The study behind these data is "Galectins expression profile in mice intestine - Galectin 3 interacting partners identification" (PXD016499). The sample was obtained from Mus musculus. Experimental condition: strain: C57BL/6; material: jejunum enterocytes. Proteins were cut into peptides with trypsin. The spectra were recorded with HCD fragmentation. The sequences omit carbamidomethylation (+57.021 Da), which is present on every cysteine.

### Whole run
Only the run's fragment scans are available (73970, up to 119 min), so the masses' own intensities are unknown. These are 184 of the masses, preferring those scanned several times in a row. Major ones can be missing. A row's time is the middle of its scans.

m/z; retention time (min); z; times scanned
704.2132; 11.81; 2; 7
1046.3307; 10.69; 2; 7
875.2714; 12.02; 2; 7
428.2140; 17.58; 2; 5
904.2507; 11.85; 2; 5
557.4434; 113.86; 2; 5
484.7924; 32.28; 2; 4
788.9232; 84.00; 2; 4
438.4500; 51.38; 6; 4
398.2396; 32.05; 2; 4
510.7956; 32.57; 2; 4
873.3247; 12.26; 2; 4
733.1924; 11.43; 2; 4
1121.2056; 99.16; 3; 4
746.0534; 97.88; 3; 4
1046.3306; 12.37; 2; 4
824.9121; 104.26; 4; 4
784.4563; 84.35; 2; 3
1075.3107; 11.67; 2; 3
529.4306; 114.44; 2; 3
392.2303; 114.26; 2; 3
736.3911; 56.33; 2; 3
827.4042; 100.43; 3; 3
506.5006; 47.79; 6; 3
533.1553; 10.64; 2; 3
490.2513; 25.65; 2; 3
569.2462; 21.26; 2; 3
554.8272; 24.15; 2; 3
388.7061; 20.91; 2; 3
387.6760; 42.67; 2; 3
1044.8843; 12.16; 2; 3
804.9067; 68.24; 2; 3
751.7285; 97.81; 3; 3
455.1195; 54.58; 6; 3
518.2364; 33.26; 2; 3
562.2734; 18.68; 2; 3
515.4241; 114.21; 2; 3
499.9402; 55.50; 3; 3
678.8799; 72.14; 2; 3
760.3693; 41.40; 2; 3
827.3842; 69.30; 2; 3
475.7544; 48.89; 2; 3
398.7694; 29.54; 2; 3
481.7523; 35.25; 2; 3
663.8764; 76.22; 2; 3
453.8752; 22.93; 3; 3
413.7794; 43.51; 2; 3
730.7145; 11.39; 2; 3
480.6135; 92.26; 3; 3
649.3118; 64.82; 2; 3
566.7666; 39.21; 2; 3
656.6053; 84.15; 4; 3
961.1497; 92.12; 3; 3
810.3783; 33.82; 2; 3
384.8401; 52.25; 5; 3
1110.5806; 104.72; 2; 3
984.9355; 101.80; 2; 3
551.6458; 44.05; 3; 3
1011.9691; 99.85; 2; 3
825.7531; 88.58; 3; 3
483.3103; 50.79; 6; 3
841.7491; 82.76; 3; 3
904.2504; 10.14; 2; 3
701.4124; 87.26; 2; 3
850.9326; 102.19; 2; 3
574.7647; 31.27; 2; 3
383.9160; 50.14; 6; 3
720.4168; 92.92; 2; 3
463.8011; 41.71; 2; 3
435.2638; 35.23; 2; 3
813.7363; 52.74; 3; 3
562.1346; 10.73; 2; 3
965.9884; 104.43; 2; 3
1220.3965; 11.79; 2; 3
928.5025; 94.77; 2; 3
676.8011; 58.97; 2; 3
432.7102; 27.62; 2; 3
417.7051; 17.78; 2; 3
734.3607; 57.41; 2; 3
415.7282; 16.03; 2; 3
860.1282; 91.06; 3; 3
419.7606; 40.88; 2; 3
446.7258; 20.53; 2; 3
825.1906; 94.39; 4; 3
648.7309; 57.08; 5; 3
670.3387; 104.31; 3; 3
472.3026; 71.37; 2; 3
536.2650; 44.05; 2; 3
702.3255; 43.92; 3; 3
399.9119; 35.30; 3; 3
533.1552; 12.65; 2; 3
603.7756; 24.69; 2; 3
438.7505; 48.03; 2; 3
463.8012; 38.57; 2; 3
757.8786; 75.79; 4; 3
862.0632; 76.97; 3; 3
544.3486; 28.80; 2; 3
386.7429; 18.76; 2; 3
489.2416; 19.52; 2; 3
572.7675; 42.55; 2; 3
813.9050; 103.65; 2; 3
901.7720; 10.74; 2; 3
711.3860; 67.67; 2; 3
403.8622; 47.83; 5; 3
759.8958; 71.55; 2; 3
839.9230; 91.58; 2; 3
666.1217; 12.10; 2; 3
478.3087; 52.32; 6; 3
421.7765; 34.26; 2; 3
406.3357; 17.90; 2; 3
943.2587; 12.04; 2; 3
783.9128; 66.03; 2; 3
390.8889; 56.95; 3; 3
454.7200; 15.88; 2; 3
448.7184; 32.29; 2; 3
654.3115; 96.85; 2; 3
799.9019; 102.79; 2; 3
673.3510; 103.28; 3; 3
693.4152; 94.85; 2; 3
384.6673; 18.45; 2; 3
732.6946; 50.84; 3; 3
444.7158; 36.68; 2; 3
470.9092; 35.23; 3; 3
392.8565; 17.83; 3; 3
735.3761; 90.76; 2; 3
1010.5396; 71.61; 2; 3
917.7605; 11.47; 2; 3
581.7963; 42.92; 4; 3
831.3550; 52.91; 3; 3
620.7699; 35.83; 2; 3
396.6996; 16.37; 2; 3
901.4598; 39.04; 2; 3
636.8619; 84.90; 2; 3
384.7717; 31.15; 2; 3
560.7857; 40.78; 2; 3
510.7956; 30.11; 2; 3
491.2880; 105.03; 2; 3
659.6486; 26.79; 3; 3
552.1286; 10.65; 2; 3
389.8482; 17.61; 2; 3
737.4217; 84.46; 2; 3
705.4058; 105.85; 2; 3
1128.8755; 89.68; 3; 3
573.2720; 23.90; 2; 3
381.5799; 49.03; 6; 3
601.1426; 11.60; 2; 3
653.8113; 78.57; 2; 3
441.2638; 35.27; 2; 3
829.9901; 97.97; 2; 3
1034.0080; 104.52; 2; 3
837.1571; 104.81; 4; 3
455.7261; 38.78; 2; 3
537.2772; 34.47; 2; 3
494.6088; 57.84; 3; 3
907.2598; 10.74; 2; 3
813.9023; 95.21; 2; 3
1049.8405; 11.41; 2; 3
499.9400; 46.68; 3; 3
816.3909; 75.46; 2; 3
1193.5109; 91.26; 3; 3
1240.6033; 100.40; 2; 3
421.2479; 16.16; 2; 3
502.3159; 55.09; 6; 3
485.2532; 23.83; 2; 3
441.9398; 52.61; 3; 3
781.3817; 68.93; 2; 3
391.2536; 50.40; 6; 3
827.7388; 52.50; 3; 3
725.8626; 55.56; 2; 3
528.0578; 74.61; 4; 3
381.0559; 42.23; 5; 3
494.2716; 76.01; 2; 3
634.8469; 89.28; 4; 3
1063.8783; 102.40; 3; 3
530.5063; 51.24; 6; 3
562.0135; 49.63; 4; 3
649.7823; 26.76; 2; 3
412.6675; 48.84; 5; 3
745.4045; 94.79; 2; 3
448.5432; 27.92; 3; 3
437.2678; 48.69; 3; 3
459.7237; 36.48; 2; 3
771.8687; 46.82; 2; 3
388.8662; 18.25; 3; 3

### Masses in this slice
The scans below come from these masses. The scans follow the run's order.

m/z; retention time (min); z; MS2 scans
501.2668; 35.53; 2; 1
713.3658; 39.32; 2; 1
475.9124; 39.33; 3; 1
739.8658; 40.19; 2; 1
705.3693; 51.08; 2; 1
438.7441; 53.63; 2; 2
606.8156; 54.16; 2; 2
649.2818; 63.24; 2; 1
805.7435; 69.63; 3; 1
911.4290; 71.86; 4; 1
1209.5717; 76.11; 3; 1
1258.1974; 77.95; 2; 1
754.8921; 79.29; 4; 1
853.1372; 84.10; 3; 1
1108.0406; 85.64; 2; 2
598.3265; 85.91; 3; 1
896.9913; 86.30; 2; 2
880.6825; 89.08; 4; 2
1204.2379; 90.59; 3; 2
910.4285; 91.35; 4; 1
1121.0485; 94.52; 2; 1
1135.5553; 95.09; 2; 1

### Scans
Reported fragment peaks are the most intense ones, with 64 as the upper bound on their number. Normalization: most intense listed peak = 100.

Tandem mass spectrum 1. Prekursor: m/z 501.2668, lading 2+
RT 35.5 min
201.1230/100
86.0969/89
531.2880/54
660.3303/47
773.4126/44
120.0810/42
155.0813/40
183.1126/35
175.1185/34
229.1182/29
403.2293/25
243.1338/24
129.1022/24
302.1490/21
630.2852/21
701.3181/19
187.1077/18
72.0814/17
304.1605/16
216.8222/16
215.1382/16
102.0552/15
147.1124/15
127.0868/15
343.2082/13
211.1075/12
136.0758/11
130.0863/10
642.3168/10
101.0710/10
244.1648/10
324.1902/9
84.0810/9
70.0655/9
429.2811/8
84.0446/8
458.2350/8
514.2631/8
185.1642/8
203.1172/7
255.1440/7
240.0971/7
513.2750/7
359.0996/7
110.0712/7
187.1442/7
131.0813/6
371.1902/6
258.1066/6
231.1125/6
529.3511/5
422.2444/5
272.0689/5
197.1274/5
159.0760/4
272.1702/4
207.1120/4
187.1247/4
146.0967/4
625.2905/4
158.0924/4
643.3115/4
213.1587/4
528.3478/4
Annotation:
175.1185: y1
304.1605: y2
403.2293: y3
531.2880: y4
660.3303: y5
773.4126: y6
229.1182: b2
158.0924: y1-NH3
513.2750: y4-H2O
514.2631: y4-NH3
642.3168: y5-H2O
211.1075: b2-H2O
324.1902: b3-H2O
102.0552: a1
201.1230: a2
185.1642: internal VL-CO
213.1587: internal VL
215.1382: internal LE-CO
240.0971: internal EQ-H2O
243.1338: internal LE
258.1066: internal EQ
371.1902: internal LEQ
72.0814: imm(V)
84.0446: imm(E-H2O)
86.0969: imm(L/I)
101.0710: imm(Q)
ID: EVLEQVER, 95%

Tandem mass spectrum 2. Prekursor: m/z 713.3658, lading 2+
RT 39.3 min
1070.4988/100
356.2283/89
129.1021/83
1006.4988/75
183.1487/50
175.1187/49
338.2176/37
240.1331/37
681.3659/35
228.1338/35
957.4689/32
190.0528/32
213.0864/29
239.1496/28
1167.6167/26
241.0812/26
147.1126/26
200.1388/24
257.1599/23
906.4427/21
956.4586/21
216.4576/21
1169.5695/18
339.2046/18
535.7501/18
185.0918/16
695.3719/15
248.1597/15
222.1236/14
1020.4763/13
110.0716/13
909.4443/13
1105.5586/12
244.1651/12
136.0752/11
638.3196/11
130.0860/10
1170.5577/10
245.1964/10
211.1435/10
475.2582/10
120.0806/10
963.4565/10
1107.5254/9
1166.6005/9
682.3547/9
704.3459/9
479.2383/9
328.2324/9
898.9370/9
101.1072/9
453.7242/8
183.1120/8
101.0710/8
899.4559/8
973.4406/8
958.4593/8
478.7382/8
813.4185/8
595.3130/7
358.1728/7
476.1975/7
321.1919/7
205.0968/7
Annotation:
147.1126: y1
248.1597: y2
595.3130: y5
813.4185: y7
973.4406: y8
1070.4988: y9
535.7501: y9++
1169.5695: y10
257.1599: b2
356.2283: b3
129.1021: y1-H2O
130.0860: y1-NH3
909.4443: y8-CH4SO
1006.4988: y9-CH4SO
239.1496: b2-H2O
240.1331: b2-NH3
338.2176: b3-H2O
339.2046: b3-NH3
101.1072: a1
328.2324: a3
681.3659: precursor-CH4SO++
476.1975: internal PCFA
101.0710: imm(Q)
120.0806: imm(F)
ID: KQVPCFASM[+15.9949]LTK, 99%

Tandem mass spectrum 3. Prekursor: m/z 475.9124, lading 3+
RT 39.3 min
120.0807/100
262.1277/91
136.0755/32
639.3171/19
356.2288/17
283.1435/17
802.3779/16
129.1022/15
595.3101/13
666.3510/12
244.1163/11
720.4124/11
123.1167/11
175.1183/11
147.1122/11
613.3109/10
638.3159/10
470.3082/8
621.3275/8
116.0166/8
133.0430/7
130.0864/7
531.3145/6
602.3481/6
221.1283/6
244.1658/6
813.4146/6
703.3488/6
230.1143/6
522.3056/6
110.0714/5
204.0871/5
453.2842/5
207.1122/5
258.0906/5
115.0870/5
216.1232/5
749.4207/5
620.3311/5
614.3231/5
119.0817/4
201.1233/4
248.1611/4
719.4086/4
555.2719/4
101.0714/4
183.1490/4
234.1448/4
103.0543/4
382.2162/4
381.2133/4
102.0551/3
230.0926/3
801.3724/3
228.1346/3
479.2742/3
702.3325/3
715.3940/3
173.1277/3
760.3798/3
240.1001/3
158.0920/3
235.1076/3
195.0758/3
The same neutral mass as scan 2, in a different charge state and at about the same time. Shared peaks include scan 2's b3, y1, y2, y5 and y7.
Annotation:
147.1122: y1
248.1611: y2
595.3101: y5
666.3510: y6
813.4146: y7
356.2288: b3
453.2842: b4
613.3109: b5
760.3798: b6
129.1022: y1-H2O
130.0864: y1-NH3
531.3145: y5-CH4SO
602.3481: y6-CH4SO
749.4207: y7-CH4SO
120.0807: b2-H2O++
101.0714: imm(Q)
133.0430: imm(C(cam))
ID: KQVPCFASM[+15.9949]LTK, 99%

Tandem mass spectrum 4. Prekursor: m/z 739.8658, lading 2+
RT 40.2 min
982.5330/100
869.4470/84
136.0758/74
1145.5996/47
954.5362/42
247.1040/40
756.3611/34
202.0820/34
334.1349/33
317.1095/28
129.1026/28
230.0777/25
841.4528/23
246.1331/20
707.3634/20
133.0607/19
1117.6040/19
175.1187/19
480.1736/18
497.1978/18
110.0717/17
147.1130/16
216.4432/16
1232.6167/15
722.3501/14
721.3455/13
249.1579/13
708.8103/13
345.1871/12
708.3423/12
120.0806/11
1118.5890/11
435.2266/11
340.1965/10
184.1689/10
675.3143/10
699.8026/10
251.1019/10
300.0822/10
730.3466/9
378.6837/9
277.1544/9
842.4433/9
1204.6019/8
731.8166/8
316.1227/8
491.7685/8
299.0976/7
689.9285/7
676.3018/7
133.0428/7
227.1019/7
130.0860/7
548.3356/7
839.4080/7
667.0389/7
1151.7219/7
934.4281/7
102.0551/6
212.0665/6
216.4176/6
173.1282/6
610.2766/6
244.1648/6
Annotation:
133.0607: y1
247.1040: y2
334.1349: y3
497.1978: y4
610.2766: y5
345.1871: b3
756.3611: b7
378.6837: b7++
869.4470: b8
435.2266: b8++
982.5330: b9
491.7685: b9++
1145.5996: b10
1232.6167: b11
230.0777: y2-NH3
316.1227: y3-H2O
317.1095: y3-NH3
480.1736: y4-NH3
841.4528: a8
954.5362: a9
1117.6040: a10
202.0820: internal SN
227.1019: internal PE
249.1579: internal IY-CO
251.1019: internal YS
277.1544: internal IY
102.0551: imm(E)
136.0758: imm(Y)
ID: TSRPENAIIYSNN, 99%

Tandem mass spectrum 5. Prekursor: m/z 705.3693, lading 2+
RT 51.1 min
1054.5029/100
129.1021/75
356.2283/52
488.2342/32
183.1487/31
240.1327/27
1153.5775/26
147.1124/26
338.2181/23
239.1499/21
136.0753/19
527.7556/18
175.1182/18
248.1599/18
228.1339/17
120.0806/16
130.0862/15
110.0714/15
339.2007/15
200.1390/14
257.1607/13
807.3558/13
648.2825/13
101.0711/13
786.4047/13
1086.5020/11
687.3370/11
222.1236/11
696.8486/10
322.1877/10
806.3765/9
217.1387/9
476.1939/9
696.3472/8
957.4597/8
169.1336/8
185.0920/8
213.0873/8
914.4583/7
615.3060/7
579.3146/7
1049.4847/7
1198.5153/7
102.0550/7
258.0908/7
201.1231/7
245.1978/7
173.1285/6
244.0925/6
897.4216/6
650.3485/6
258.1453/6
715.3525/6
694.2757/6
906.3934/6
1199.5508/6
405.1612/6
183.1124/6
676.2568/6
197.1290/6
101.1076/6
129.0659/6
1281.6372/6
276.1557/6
Relative to scan 3, the neutral mass is about 15.99 Da lighter. Recurring here: that scan's b3, y1 and y2. Moved by the same mass: scan 3's y5 to 579.3146, y6 to 650.3485.
Annotation:
147.1124: y1
248.1599: y2
579.3146: y5
650.3485: y6
957.4597: y8
1054.5029: y9
527.7556: y9++
1153.5775: y10
1281.6372: y11
257.1607: b2
356.2283: b3
1049.4847: b9
129.1021: y1-H2O
130.0862: y1-NH3
239.1499: b2-H2O
240.1327: b2-NH3
338.2181: b3-H2O
339.2007: b3-NH3
101.1076: a1
696.8486: precursor-NH3++
169.1336: internal VP-CO
197.1290: internal VP
200.1390: internal QV-CO
228.1339: internal QV
258.0908: internal PC
405.1612: internal PCF
476.1939: internal PCFA
101.0711: imm(Q)
120.0806: imm(F)
ID: KQVPCFASMLTK, 99%

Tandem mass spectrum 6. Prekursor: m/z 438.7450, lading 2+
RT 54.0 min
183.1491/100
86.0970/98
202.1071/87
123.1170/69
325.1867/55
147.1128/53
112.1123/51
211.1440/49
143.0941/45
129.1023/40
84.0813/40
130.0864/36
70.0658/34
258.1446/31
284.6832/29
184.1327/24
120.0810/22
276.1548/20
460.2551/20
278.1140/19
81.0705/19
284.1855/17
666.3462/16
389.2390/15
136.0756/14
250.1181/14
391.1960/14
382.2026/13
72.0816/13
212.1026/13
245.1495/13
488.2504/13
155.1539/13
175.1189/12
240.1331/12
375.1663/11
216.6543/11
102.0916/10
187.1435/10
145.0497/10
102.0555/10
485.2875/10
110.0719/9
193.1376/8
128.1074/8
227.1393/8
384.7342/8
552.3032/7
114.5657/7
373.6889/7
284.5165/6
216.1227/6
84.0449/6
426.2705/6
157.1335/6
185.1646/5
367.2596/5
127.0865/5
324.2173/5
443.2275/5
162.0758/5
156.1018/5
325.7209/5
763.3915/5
Annotation: no ion series assigned
ID: no confident match

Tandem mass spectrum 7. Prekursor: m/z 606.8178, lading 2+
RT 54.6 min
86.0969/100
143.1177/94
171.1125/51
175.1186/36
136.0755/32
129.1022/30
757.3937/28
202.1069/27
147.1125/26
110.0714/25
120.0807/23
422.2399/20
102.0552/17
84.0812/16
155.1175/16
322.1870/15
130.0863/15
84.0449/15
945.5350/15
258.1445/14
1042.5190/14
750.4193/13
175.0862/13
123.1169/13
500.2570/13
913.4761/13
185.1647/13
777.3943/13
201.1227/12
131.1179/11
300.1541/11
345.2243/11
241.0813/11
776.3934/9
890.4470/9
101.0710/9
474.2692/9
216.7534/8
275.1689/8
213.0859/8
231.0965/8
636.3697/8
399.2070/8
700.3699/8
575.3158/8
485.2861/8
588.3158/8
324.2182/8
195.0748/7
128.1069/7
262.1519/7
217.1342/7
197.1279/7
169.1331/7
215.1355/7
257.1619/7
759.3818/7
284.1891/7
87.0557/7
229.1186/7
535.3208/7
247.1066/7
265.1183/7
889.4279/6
Annotation:
147.1125: y1
275.1689: y2
422.2399: y3
535.3208: y4
636.3697: y5
750.4193: y6
913.4761: y7
1042.5190: y8
171.1125: b2
300.1541: b3
129.1022: y1-H2O
130.0863: y1-NH3
257.1619: y2-H2O
258.1445: y2-NH3
143.1177: a2
201.1227: internal VE-CO
229.1186: internal VE
84.0449: imm(E-H2O)
84.0812: imm(K-NH3)
86.0969: imm(L/I)
87.0557: imm(N)
101.0710: imm(Q)
102.0552: imm(E)
120.0807: imm(F)
136.0755: imm(Y)
ID: AVEYNTLFQK, 99%

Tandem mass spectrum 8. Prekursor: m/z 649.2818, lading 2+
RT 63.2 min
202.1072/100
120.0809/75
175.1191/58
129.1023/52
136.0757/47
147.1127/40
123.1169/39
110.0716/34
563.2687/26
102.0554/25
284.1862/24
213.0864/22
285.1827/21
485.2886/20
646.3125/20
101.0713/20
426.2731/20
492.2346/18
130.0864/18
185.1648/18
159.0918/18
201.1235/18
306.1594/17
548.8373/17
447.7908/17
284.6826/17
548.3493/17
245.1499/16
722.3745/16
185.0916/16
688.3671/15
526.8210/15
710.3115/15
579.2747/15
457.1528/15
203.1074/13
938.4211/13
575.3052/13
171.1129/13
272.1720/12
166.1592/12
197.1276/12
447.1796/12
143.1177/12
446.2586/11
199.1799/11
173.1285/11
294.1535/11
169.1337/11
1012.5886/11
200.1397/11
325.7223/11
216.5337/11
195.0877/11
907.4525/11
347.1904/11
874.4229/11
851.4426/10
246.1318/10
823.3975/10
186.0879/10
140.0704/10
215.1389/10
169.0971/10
Annotation:
175.1191: y1
306.1594: y2
492.2346: y3
710.3115: y5
823.3975: y6
938.4211: y7
646.3125: y5-CH4SO
874.4229: y7-CH4SO
213.0864: b2-H2O
457.1528: b4-H2O
102.0554: a1
159.0918: imm(W)
ID: ETEDLM[+15.9949]AWMR, 99%

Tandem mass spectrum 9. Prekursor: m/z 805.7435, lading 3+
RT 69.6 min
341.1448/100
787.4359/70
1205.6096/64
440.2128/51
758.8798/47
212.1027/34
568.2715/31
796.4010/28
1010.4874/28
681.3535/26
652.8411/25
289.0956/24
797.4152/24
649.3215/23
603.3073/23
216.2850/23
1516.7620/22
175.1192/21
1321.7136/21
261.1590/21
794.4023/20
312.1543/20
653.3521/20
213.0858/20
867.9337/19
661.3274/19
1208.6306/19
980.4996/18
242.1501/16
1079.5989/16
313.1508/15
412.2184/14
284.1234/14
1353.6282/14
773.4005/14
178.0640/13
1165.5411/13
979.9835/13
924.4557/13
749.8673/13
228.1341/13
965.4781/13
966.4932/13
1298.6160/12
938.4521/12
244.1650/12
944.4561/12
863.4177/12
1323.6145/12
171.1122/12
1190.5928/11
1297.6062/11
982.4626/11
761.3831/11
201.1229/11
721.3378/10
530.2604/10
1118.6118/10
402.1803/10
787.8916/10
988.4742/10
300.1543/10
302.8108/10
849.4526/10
Annotation:
849.4526: y7
980.4996: y8
1205.6096: y10
603.3073: y10++
652.8411: y11++
1516.7620: y13
758.8798: y13++
794.4023: y14++
867.9337: y15++
212.1027: b3
341.1448: b4
440.2128: b5
568.2715: b6
681.3535: b7
979.9835: y17-NH3++
313.1508: a4
412.2184: a5
284.1234: internal APD
300.1543: internal AEV
312.1543: internal PDV
ID: [+26.0157]-GGAEVQIFAPDVPQMHVIDHTK, 90%

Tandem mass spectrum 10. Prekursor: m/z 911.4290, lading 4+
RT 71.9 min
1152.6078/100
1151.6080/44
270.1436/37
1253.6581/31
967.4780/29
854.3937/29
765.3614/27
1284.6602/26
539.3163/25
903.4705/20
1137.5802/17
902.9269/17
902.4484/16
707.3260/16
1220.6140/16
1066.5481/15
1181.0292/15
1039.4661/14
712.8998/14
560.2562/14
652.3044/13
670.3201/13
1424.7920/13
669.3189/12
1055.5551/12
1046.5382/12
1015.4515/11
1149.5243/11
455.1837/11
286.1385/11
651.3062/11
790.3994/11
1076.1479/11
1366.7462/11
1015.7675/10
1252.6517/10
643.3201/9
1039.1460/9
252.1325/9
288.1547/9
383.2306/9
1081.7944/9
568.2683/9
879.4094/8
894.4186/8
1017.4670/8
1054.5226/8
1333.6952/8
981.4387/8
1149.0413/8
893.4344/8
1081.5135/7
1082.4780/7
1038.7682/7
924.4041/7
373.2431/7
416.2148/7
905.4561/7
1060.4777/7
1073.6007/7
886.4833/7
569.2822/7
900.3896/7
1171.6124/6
Annotation:
560.2562: y4
707.3260: y5
854.3937: y6
967.4780: y7
1066.5481: y8
1137.5802: y9
1181.0292: y20++
900.3896: y24+++
981.4387: y27+++
288.1547: b3
1220.6140: y10-CH4SO
1333.6952: y11-CH4SO
790.3994: y13-H2O++
270.1436: b3-H2O
383.2306: b4-H2O
286.1385: internal PTS
416.2148: internal SSIQ
ID: ISSIQATTAAGSGHPTSCCSAAEIM[+15.9949]AVLFFHTM[+15.9949]R, 90%
Likely also present: DGPNALTPPPTTPEWVK/2 at m/z 910.47, with b5 455.1837, b6 568.2683, b7 669.3189, y10 1151.6080, y11 1252.6517

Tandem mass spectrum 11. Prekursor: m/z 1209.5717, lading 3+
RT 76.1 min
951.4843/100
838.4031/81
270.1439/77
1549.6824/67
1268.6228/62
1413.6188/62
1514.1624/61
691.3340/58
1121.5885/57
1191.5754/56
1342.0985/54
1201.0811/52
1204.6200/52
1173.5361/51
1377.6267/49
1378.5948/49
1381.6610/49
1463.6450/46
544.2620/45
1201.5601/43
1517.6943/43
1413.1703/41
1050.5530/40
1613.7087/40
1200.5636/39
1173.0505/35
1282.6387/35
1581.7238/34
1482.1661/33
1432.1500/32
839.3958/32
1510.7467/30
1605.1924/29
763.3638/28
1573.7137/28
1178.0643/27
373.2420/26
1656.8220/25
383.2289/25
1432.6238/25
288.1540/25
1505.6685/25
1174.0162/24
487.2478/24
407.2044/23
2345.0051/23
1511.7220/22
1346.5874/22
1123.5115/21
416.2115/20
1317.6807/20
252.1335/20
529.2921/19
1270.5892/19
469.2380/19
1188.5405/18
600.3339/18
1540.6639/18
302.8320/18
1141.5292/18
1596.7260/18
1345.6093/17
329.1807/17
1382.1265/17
Relative to scan 10, the neutral mass is about 15.99 Da lighter. Shared peaks include that scan's b3. Moved by the same mass: that scan's y4 to 544.2620, y5 to 691.3340, y6 to 838.4031, y7 to 951.4843, y8 to 1050.5530.
Annotation:
407.2044: y3
544.2620: y4
691.3340: y5
838.4031: y6
951.4843: y7
1050.5530: y8
1121.5885: y9
1268.6228: y10
1510.7467: y12
1173.0505: y20++
1342.0985: y24++
1377.6267: y25++
1463.6450: y27++
1514.1624: y28++
1549.6824: y29++
1613.7087: y30++
288.1540: b3
529.2921: b5
600.3339: b6
1282.6387: b14
1123.5115: b23++
1204.6200: y10-CH4SO
1345.6093: y25-CH4SO++
1505.6685: y28-NH3++
1517.6943: y29-CH4SO++
1581.7238: y30-CH4SO++
1605.1924: y30-NH3++
270.1439: b3-H2O
383.2289: b4-H2O
329.1807: internal SIQ
416.2115: internal SSIQ
ID: ISSIQATTAAGSGHPTSCCSAAEIM[+15.9949]AVLFFHTMR, 99%

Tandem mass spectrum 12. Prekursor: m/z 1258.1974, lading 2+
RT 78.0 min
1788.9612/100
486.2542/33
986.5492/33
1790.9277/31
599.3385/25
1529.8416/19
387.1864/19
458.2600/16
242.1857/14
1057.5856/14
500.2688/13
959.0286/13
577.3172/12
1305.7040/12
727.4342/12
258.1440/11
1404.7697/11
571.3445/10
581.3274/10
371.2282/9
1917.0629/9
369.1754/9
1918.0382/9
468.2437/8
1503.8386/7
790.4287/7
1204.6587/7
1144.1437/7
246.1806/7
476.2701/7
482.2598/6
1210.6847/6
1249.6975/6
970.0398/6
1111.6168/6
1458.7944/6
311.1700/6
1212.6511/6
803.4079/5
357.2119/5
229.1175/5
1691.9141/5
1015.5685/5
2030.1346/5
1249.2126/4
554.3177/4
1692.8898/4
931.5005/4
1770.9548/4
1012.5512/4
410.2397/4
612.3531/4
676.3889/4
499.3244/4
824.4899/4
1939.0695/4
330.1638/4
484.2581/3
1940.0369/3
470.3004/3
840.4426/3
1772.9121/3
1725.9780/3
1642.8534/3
Annotation:
246.1806: y2
476.2701: y4
577.3172: y5
676.3889: y6
790.4287: y7
986.5492: y9
1057.5856: y10
1204.6587: y11
1305.7040: y12
1404.7697: y13
1503.8386: y14
1691.9141: y16
1788.9612: y17
1917.0629: y18
959.0286: y18++
2030.1346: y19
1015.5685: y19++
1144.1437: y22++
229.1175: b2
330.1638: b3
387.1864: b4
486.2542: b5
599.3385: b6
727.4342: b7
824.4899: b8
1012.5512: b10
1111.6168: b11
1210.6847: b12
1458.7944: b14
1529.8416: b15
1939.0695: b19
970.0398: b19++
357.2119: y3-H2O
458.2600: y4-H2O
1770.9548: y17-H2O
369.1754: b4-H2O
468.2437: b5-H2O
581.3274: b6-H2O
571.3445: a6
242.1857: internal LK
258.1440: internal TGV
311.1700: internal PVN
371.2282: internal TGVL
410.2397: internal PVNV
484.2581: internal PGMVV
ID: VETGVLKPGMVVTFAPVNVTTEVK, 99%

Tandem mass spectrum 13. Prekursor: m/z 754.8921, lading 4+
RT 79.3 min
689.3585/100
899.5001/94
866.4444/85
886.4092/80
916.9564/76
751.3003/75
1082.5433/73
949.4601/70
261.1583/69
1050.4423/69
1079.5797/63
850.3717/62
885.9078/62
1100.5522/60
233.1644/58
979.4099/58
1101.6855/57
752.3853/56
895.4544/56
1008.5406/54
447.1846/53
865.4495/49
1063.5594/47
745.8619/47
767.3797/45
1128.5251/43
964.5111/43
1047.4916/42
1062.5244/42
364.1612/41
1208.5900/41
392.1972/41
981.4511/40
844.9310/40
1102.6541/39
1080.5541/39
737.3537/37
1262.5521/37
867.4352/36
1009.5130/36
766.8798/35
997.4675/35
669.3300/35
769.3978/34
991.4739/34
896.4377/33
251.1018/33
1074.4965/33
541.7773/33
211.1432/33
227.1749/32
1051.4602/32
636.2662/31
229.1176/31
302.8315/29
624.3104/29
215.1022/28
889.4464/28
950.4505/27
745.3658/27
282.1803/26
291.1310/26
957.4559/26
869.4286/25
Annotation:
364.1612: y3
624.3104: y5
752.3853: y7
865.4495: y8
964.5111: y9
766.8798: y14++
844.9310: y16++
916.9564: y18++
1047.4916: y20++
215.1022: b2
957.4559: b28+++
1074.4965: y21-NH3++
767.3797: y14++ isotope
ID: VDLSKPLVATCGSGVTACHVVLGAFLCGK, 90%

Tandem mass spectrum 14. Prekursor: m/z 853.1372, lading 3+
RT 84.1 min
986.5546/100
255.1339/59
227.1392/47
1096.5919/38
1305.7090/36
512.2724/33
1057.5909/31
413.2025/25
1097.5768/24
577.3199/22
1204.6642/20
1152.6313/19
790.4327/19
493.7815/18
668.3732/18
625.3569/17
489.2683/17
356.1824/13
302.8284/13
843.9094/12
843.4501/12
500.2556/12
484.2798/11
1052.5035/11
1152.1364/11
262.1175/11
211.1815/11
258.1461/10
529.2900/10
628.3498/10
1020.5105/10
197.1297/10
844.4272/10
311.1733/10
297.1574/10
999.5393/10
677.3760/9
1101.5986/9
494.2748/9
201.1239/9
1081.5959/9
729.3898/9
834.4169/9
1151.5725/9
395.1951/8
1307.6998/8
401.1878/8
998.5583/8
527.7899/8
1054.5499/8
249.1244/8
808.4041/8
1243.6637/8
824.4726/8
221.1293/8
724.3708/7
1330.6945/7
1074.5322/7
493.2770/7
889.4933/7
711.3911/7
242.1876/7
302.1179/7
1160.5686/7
Relative to scan 12, the neutral mass is about 42.01 Da heavier. Recurring here: scan 12's y5, y7, y9, y10, y11 and y12. Shifted by that mass: scan 12's b10 to 1054.5499.
Annotation:
577.3199: y5
790.4327: y7
889.4933: y8
986.5546: y9
493.7815: y9++
1057.5909: y10
1204.6642: y11
1305.7090: y12
1152.1364: y22++
255.1339: b2
356.1824: b3
413.2025: b4
512.2724: b5
625.3569: b6
1054.5499: b10
527.7899: b10++
677.3760: b13++
395.1951: b4-H2O
668.3732: b13-H2O++
227.1392: a2
484.2798: a5
197.1297: internal PV
201.1239: internal VT
221.1293: internal TF-CO
242.1876: internal LK
249.1244: internal TF
258.1461: internal TGV
302.1179: internal PGM[+15.9949]
311.1733: internal PVN
401.1878: internal PGM[+15.9949]V
500.2556: internal PGM[+15.9949]VV
1152.6313: y22++ isotope
ID: [+26.0157]-VETGVLKPGM[+15.9949]VVTFAPVNVTTEVK, 60%; [+26.0157]-VETGVLKP[+15.9949]GMVVTFAPVNVTTEVK, 30%

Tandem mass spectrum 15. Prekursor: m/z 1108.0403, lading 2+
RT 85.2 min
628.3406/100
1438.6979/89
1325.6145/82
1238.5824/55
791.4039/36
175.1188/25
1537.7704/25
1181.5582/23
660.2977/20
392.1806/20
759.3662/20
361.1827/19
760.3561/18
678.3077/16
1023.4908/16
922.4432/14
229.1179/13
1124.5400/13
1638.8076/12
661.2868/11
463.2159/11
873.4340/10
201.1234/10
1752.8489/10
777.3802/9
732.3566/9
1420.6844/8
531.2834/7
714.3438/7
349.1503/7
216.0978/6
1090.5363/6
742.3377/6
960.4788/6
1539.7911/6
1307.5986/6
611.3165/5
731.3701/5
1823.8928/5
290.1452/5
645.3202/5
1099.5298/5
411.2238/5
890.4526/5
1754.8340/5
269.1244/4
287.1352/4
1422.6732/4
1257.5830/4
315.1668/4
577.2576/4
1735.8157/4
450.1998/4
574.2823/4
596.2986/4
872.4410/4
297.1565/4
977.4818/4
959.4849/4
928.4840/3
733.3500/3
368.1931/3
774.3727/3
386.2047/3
Annotation:
175.1188: y1
290.1452: y2
361.1827: y3
531.2834: y5
628.3406: y6
791.4039: y7
922.4432: y8
1023.4908: y9
1124.5400: y10
1181.5582: y11
1238.5824: y12
1325.6145: y13
1438.6979: y14
1537.7704: y15
1638.8076: y16
1752.8489: y17
1823.8928: y18
229.1179: b2
392.1806: b3
463.2159: b4
577.2576: b5
678.3077: b6
777.3802: b7
890.4526: b8
611.3165: y6-NH3
774.3727: y7-NH3
1307.5986: y13-H2O
1420.6844: y14-H2O
1735.8157: y17-NH3
660.2977: b6-H2O
661.2868: b6-NH3
759.3662: b7-H2O
760.3561: b7-NH3
873.4340: b8-NH3
959.4849: b9-H2O
201.1234: a2
1099.5298: precursor-NH3++
216.0978: internal NT
269.1244: internal ANT-H2O
287.1352: internal ANT
297.1565: internal NTV-H2O
315.1668: internal NTV
349.1503: internal YAN
386.2047: internal ANTV
450.1998: internal YANT
ID: DLYANTVLSGGTTMYPGIADR, 50%; DLYANTVLSGGTTMYPGLADR, 50%

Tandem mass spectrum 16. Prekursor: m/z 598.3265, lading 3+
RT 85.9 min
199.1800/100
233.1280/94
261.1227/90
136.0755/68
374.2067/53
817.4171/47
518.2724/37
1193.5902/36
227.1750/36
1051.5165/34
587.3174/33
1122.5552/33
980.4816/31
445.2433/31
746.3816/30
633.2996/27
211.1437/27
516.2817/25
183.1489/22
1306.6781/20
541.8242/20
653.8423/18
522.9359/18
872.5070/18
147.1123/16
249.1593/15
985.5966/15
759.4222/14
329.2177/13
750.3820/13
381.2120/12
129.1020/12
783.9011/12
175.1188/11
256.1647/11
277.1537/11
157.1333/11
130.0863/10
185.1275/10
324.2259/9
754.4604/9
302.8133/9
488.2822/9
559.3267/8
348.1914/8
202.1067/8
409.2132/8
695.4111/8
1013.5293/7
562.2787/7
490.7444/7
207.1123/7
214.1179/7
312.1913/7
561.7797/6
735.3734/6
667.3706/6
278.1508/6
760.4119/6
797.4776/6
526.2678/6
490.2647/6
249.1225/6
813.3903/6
Annotation:
147.1123: y1
381.2120: y3
518.2724: y4
633.2996: y5
746.3816: y6
817.4171: y7
409.2132: y7++
980.4816: y8
490.7444: y8++
1051.5165: y9
526.2678: y9++
1122.5552: y10
561.7797: y10++
1193.5902: y11
1306.6781: y12
653.8423: y12++
735.3734: y13++
783.9011: y14++
522.9359: y14+++
227.1750: b2
324.2259: b3
129.1020: y1-H2O
130.0863: y1-NH3
199.1800: a2
157.1333: internal LA-CO
183.1489: internal LP-CO
185.1275: internal LA
211.1437: internal LP
214.1179: internal AAA
233.1280: internal PY-CO
249.1593: internal YL-CO
256.1647: internal LAA
261.1227: internal PY
277.1537: internal YL
348.1914: internal YLA
374.2067: internal LPY
445.2433: internal PYLA
516.2817: internal PYLAA
587.3174: internal PYLAAA
136.0755: imm(Y)
562.2787: y10++ isotope
ID: ILPYLAAAYALDHFSK, 99%

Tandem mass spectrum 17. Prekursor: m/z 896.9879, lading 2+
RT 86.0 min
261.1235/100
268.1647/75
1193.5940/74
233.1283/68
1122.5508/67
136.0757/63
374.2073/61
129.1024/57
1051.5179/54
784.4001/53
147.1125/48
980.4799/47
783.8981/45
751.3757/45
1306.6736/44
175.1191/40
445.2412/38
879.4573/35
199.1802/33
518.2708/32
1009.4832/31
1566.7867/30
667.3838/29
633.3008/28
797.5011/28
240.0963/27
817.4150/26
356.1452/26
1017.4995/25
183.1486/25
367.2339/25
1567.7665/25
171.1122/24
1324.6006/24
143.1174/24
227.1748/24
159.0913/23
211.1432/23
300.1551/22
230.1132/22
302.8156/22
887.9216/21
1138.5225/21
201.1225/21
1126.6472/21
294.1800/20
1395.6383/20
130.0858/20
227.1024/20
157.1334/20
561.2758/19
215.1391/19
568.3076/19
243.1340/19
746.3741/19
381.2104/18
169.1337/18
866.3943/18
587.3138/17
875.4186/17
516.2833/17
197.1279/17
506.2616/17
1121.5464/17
The same neutral mass as scan 16, at another charge and at about the same time. Shared peaks include that scan's y6, y7, y8, y9, y10, y11, y12 and y14++.
Annotation:
147.1125: y1
381.2104: y3
518.2708: y4
633.3008: y5
746.3741: y6
817.4150: y7
980.4799: y8
1051.5179: y9
1122.5508: y10
1193.5940: y11
1306.6736: y12
1566.7867: y14
783.8981: y14++
227.1748: b2
129.1024: y1-H2O
130.0858: y1-NH3
199.1802: a2
300.1551: internal ALD
374.2073: internal LPY
445.2412: internal PYLA
516.2833: internal PYLAA
587.3138: internal PYLAAA
136.0757: imm(Y)
784.4001: y14++ isotope
ID: ILPYLAAAYALDHFSK, 98%

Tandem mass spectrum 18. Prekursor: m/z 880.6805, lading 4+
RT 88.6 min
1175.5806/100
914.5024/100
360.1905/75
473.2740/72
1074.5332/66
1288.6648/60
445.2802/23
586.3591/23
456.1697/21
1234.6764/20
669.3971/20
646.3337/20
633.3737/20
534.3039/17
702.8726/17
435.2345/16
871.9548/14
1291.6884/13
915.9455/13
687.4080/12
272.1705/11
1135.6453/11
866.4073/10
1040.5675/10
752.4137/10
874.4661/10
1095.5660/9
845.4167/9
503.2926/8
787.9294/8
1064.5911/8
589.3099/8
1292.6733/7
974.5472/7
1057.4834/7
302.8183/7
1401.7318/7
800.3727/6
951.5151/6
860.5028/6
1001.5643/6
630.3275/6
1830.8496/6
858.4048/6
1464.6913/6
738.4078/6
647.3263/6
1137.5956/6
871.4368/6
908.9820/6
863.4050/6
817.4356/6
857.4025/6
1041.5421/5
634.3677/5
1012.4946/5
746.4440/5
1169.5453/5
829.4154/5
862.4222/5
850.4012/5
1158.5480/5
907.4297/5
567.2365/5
Annotation: no ion series assigned
ID: no confident match

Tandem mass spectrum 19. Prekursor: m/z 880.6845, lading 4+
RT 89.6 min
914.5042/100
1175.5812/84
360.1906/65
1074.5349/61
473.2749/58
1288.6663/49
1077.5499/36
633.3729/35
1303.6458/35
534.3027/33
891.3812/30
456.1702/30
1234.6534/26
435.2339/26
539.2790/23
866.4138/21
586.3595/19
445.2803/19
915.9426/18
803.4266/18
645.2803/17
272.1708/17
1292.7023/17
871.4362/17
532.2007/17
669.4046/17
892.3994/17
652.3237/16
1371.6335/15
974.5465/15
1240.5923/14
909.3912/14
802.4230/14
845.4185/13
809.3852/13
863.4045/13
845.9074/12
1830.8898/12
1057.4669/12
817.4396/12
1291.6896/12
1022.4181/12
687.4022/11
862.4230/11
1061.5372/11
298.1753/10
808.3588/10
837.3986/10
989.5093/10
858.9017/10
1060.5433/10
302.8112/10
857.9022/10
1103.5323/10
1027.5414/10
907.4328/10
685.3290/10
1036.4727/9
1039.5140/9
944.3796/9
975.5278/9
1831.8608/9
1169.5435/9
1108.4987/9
Annotation: no ion series assigned
ID: not identified

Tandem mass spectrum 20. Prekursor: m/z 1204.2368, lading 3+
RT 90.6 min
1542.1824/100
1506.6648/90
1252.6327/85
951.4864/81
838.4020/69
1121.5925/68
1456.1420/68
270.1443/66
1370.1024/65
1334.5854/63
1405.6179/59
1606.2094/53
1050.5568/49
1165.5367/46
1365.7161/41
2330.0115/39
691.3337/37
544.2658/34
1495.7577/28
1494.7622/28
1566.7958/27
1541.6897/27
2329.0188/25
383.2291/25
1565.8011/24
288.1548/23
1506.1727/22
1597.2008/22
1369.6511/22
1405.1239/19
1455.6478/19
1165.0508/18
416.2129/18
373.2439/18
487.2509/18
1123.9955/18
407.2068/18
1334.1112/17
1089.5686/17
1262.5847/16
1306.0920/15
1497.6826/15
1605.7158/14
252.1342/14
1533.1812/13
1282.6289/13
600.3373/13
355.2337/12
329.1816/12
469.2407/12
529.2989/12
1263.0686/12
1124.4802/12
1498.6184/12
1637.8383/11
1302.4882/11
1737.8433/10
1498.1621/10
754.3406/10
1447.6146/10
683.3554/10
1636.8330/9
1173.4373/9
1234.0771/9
Relative to scan 11, the neutral mass is about 16.00 Da lighter. The peaks in common include scan 11's b14, y3, y4, y5, y6, y7, y8 and y9. Shifted by that mass, divided by the ion's charge: scan 11's y10 to 1252.6327, y12 to 1494.7622, y20++ to 1165.0508, y24++ to 1334.1112, y27++ to 1455.6478.
Annotation:
407.2068: y3
544.2658: y4
691.3337: y5
838.4020: y6
951.4864: y7
1050.5568: y8
1121.5925: y9
1252.6327: y10
1365.7161: y11
683.3554: y11++
1494.7622: y12
1565.8011: y13
1636.8330: y14
1165.0508: y20++
1334.1112: y24++
1405.1239: y26++
1455.6478: y27++
1506.1727: y28++
1541.6897: y29++
1605.7158: y30++
288.1548: b3
529.2989: b5
600.3373: b6
1282.6289: b14
1497.6826: y28-NH3++
1533.1812: y29-NH3++
1597.2008: y30-NH3++
270.1443: b3-H2O
383.2291: b4-H2O
329.1816: internal SIQ
416.2129: internal SSIQ
1405.6179: y26++ isotope
1495.7577: y12 isotope
1566.7958: y13 isotope
1637.8383: y14 isotope
ID: ISSIQATTAAGSGHPTSCCSAAEIMAVLFFHTMR, 99%

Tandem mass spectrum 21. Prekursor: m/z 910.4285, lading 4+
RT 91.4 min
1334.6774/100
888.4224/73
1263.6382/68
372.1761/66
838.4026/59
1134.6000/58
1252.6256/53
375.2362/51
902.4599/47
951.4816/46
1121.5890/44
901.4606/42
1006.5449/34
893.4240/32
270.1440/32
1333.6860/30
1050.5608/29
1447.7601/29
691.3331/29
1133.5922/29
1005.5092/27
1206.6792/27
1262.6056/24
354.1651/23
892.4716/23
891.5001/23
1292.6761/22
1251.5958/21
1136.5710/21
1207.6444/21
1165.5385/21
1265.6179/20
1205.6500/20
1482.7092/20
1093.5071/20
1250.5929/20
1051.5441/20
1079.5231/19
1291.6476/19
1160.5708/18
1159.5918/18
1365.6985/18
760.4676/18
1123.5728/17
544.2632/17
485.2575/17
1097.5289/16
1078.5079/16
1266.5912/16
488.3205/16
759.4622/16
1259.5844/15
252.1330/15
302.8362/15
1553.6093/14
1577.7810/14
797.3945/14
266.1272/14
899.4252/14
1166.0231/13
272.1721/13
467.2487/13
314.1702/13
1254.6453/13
Annotation: no ion series assigned
ID: not identified

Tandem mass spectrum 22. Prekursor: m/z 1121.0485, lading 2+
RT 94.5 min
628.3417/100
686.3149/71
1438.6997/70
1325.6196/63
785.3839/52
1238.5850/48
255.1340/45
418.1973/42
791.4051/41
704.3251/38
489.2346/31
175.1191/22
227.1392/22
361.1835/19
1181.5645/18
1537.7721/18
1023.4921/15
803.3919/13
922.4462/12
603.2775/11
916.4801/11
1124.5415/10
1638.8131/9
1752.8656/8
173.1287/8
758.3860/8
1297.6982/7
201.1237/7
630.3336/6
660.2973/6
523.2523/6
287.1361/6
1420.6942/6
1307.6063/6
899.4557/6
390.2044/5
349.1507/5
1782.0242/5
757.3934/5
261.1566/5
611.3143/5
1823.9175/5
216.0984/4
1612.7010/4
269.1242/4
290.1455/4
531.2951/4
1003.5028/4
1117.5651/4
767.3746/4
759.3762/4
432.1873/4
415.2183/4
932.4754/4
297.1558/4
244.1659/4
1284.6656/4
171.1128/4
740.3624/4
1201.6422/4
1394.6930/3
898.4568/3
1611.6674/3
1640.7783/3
Annotation:
175.1191: y1
290.1455: y2
361.1835: y3
628.3417: y6
791.4051: y7
922.4462: y8
1023.4921: y9
1124.5415: y10
1181.5645: y11
1238.5850: y12
1325.6196: y13
1438.6997: y14
1537.7721: y15
1638.8131: y16
1752.8656: y17
255.1340: b2
418.1973: b3
489.2346: b4
603.2775: b5
704.3251: b6
803.3919: b7
916.4801: b8
1003.5028: b9
611.3143: y6-NH3
1307.6063: y13-H2O
1420.6942: y14-H2O
686.3149: b6-H2O
785.3839: b7-H2O
899.4557: b8-NH3
227.1392: a2
390.2044: a3
171.1128: internal GI
173.1287: internal TV-CO
201.1237: internal TV
216.0984: internal NT
269.1242: internal ANT-H2O
287.1361: internal ANT
349.1507: internal YAN
ID: [+26.0157]-DLYANTVLSGGTTMYPGIADR, 45%; [+26.0157]-DLYANTVLSGGTTMYPGLADR, 45%

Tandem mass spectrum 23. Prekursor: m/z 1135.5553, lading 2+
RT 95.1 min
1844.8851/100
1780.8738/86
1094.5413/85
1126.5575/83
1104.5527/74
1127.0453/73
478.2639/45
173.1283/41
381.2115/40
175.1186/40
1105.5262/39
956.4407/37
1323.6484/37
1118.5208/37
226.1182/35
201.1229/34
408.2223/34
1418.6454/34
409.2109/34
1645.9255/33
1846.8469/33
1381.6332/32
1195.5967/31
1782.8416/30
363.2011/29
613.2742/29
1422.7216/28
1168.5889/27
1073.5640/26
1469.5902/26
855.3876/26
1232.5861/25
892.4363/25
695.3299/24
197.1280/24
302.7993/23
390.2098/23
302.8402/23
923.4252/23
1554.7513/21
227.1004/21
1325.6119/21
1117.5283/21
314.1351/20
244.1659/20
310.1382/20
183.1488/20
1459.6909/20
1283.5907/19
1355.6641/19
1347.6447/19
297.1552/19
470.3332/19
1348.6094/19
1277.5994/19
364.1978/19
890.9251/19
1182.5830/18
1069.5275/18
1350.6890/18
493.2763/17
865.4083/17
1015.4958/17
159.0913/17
Annotation:
175.1186: y1
855.3876: y7
956.4407: y8
1069.5275: y9
1232.5861: y10
1347.6447: y11
1418.6454: y12
1844.8851: y16
226.1182: b2
695.3299: y5-H2O
1168.5889: y10-CH4SO
865.4083: y15-H2O++
1780.8738: y16-CH4SO
310.1382: b3-NH3
408.2223: b4-H2O
409.2109: b4-NH3
1126.5575: precursor-H2O++
1127.0453: precursor-NH3++
314.1351: internal PES
613.2742: internal PESLAD
ID: QPTVPESLADYITAAYVEM[+15.9949]R, 90%

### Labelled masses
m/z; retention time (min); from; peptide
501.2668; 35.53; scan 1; EVLEQVER
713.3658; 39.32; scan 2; KQVPCFASM[+15.9949]LTK
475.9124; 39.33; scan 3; KQVPCFASM[+15.9949]LTK
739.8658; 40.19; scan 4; TSRPENAIIYSNN
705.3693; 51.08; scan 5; KQVPCFASMLTK
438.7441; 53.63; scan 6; unlabelled
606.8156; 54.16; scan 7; AVEYNTLFQK
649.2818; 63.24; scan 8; ETEDLM[+15.9949]AWMR
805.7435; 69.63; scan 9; [+26.0157]-GGAEVQIFAPDVPQMHVIDHTK
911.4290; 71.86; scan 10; ISSIQATTAAGSGHPTSCCSAAEIM[+15.9949]AVLFFHTM[+15.9949]R
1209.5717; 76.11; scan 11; ISSIQATTAAGSGHPTSCCSAAEIM[+15.9949]AVLFFHTMR
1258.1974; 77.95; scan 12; VETGVLKPGMVVTFAPVNVTTEVK
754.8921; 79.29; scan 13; VDLSKPLVATCGSGVTACHVVLGAFLCGK
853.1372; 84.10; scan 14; [+26.0157]-VETGVLKPGM[+15.9949]VVTFAPVNVTTEVK (site uncertain)
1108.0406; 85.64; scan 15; DLYANTVLSGGTTMYPGIADR (I or L uncertain)
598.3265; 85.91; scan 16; ILPYLAAAYALDHFSK
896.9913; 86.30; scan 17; ILPYLAAAYALDHFSK
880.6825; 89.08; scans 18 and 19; unlabelled
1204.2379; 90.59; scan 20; ISSIQATTAAGSGHPTSCCSAAEIMAVLFFHTMR
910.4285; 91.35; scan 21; unlabelled
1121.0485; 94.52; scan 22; [+26.0157]-DLYANTVLSGGTTMYPGIADR (I or L uncertain)
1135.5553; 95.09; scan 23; QPTVPESLADYITAAYVEM[+15.9949]R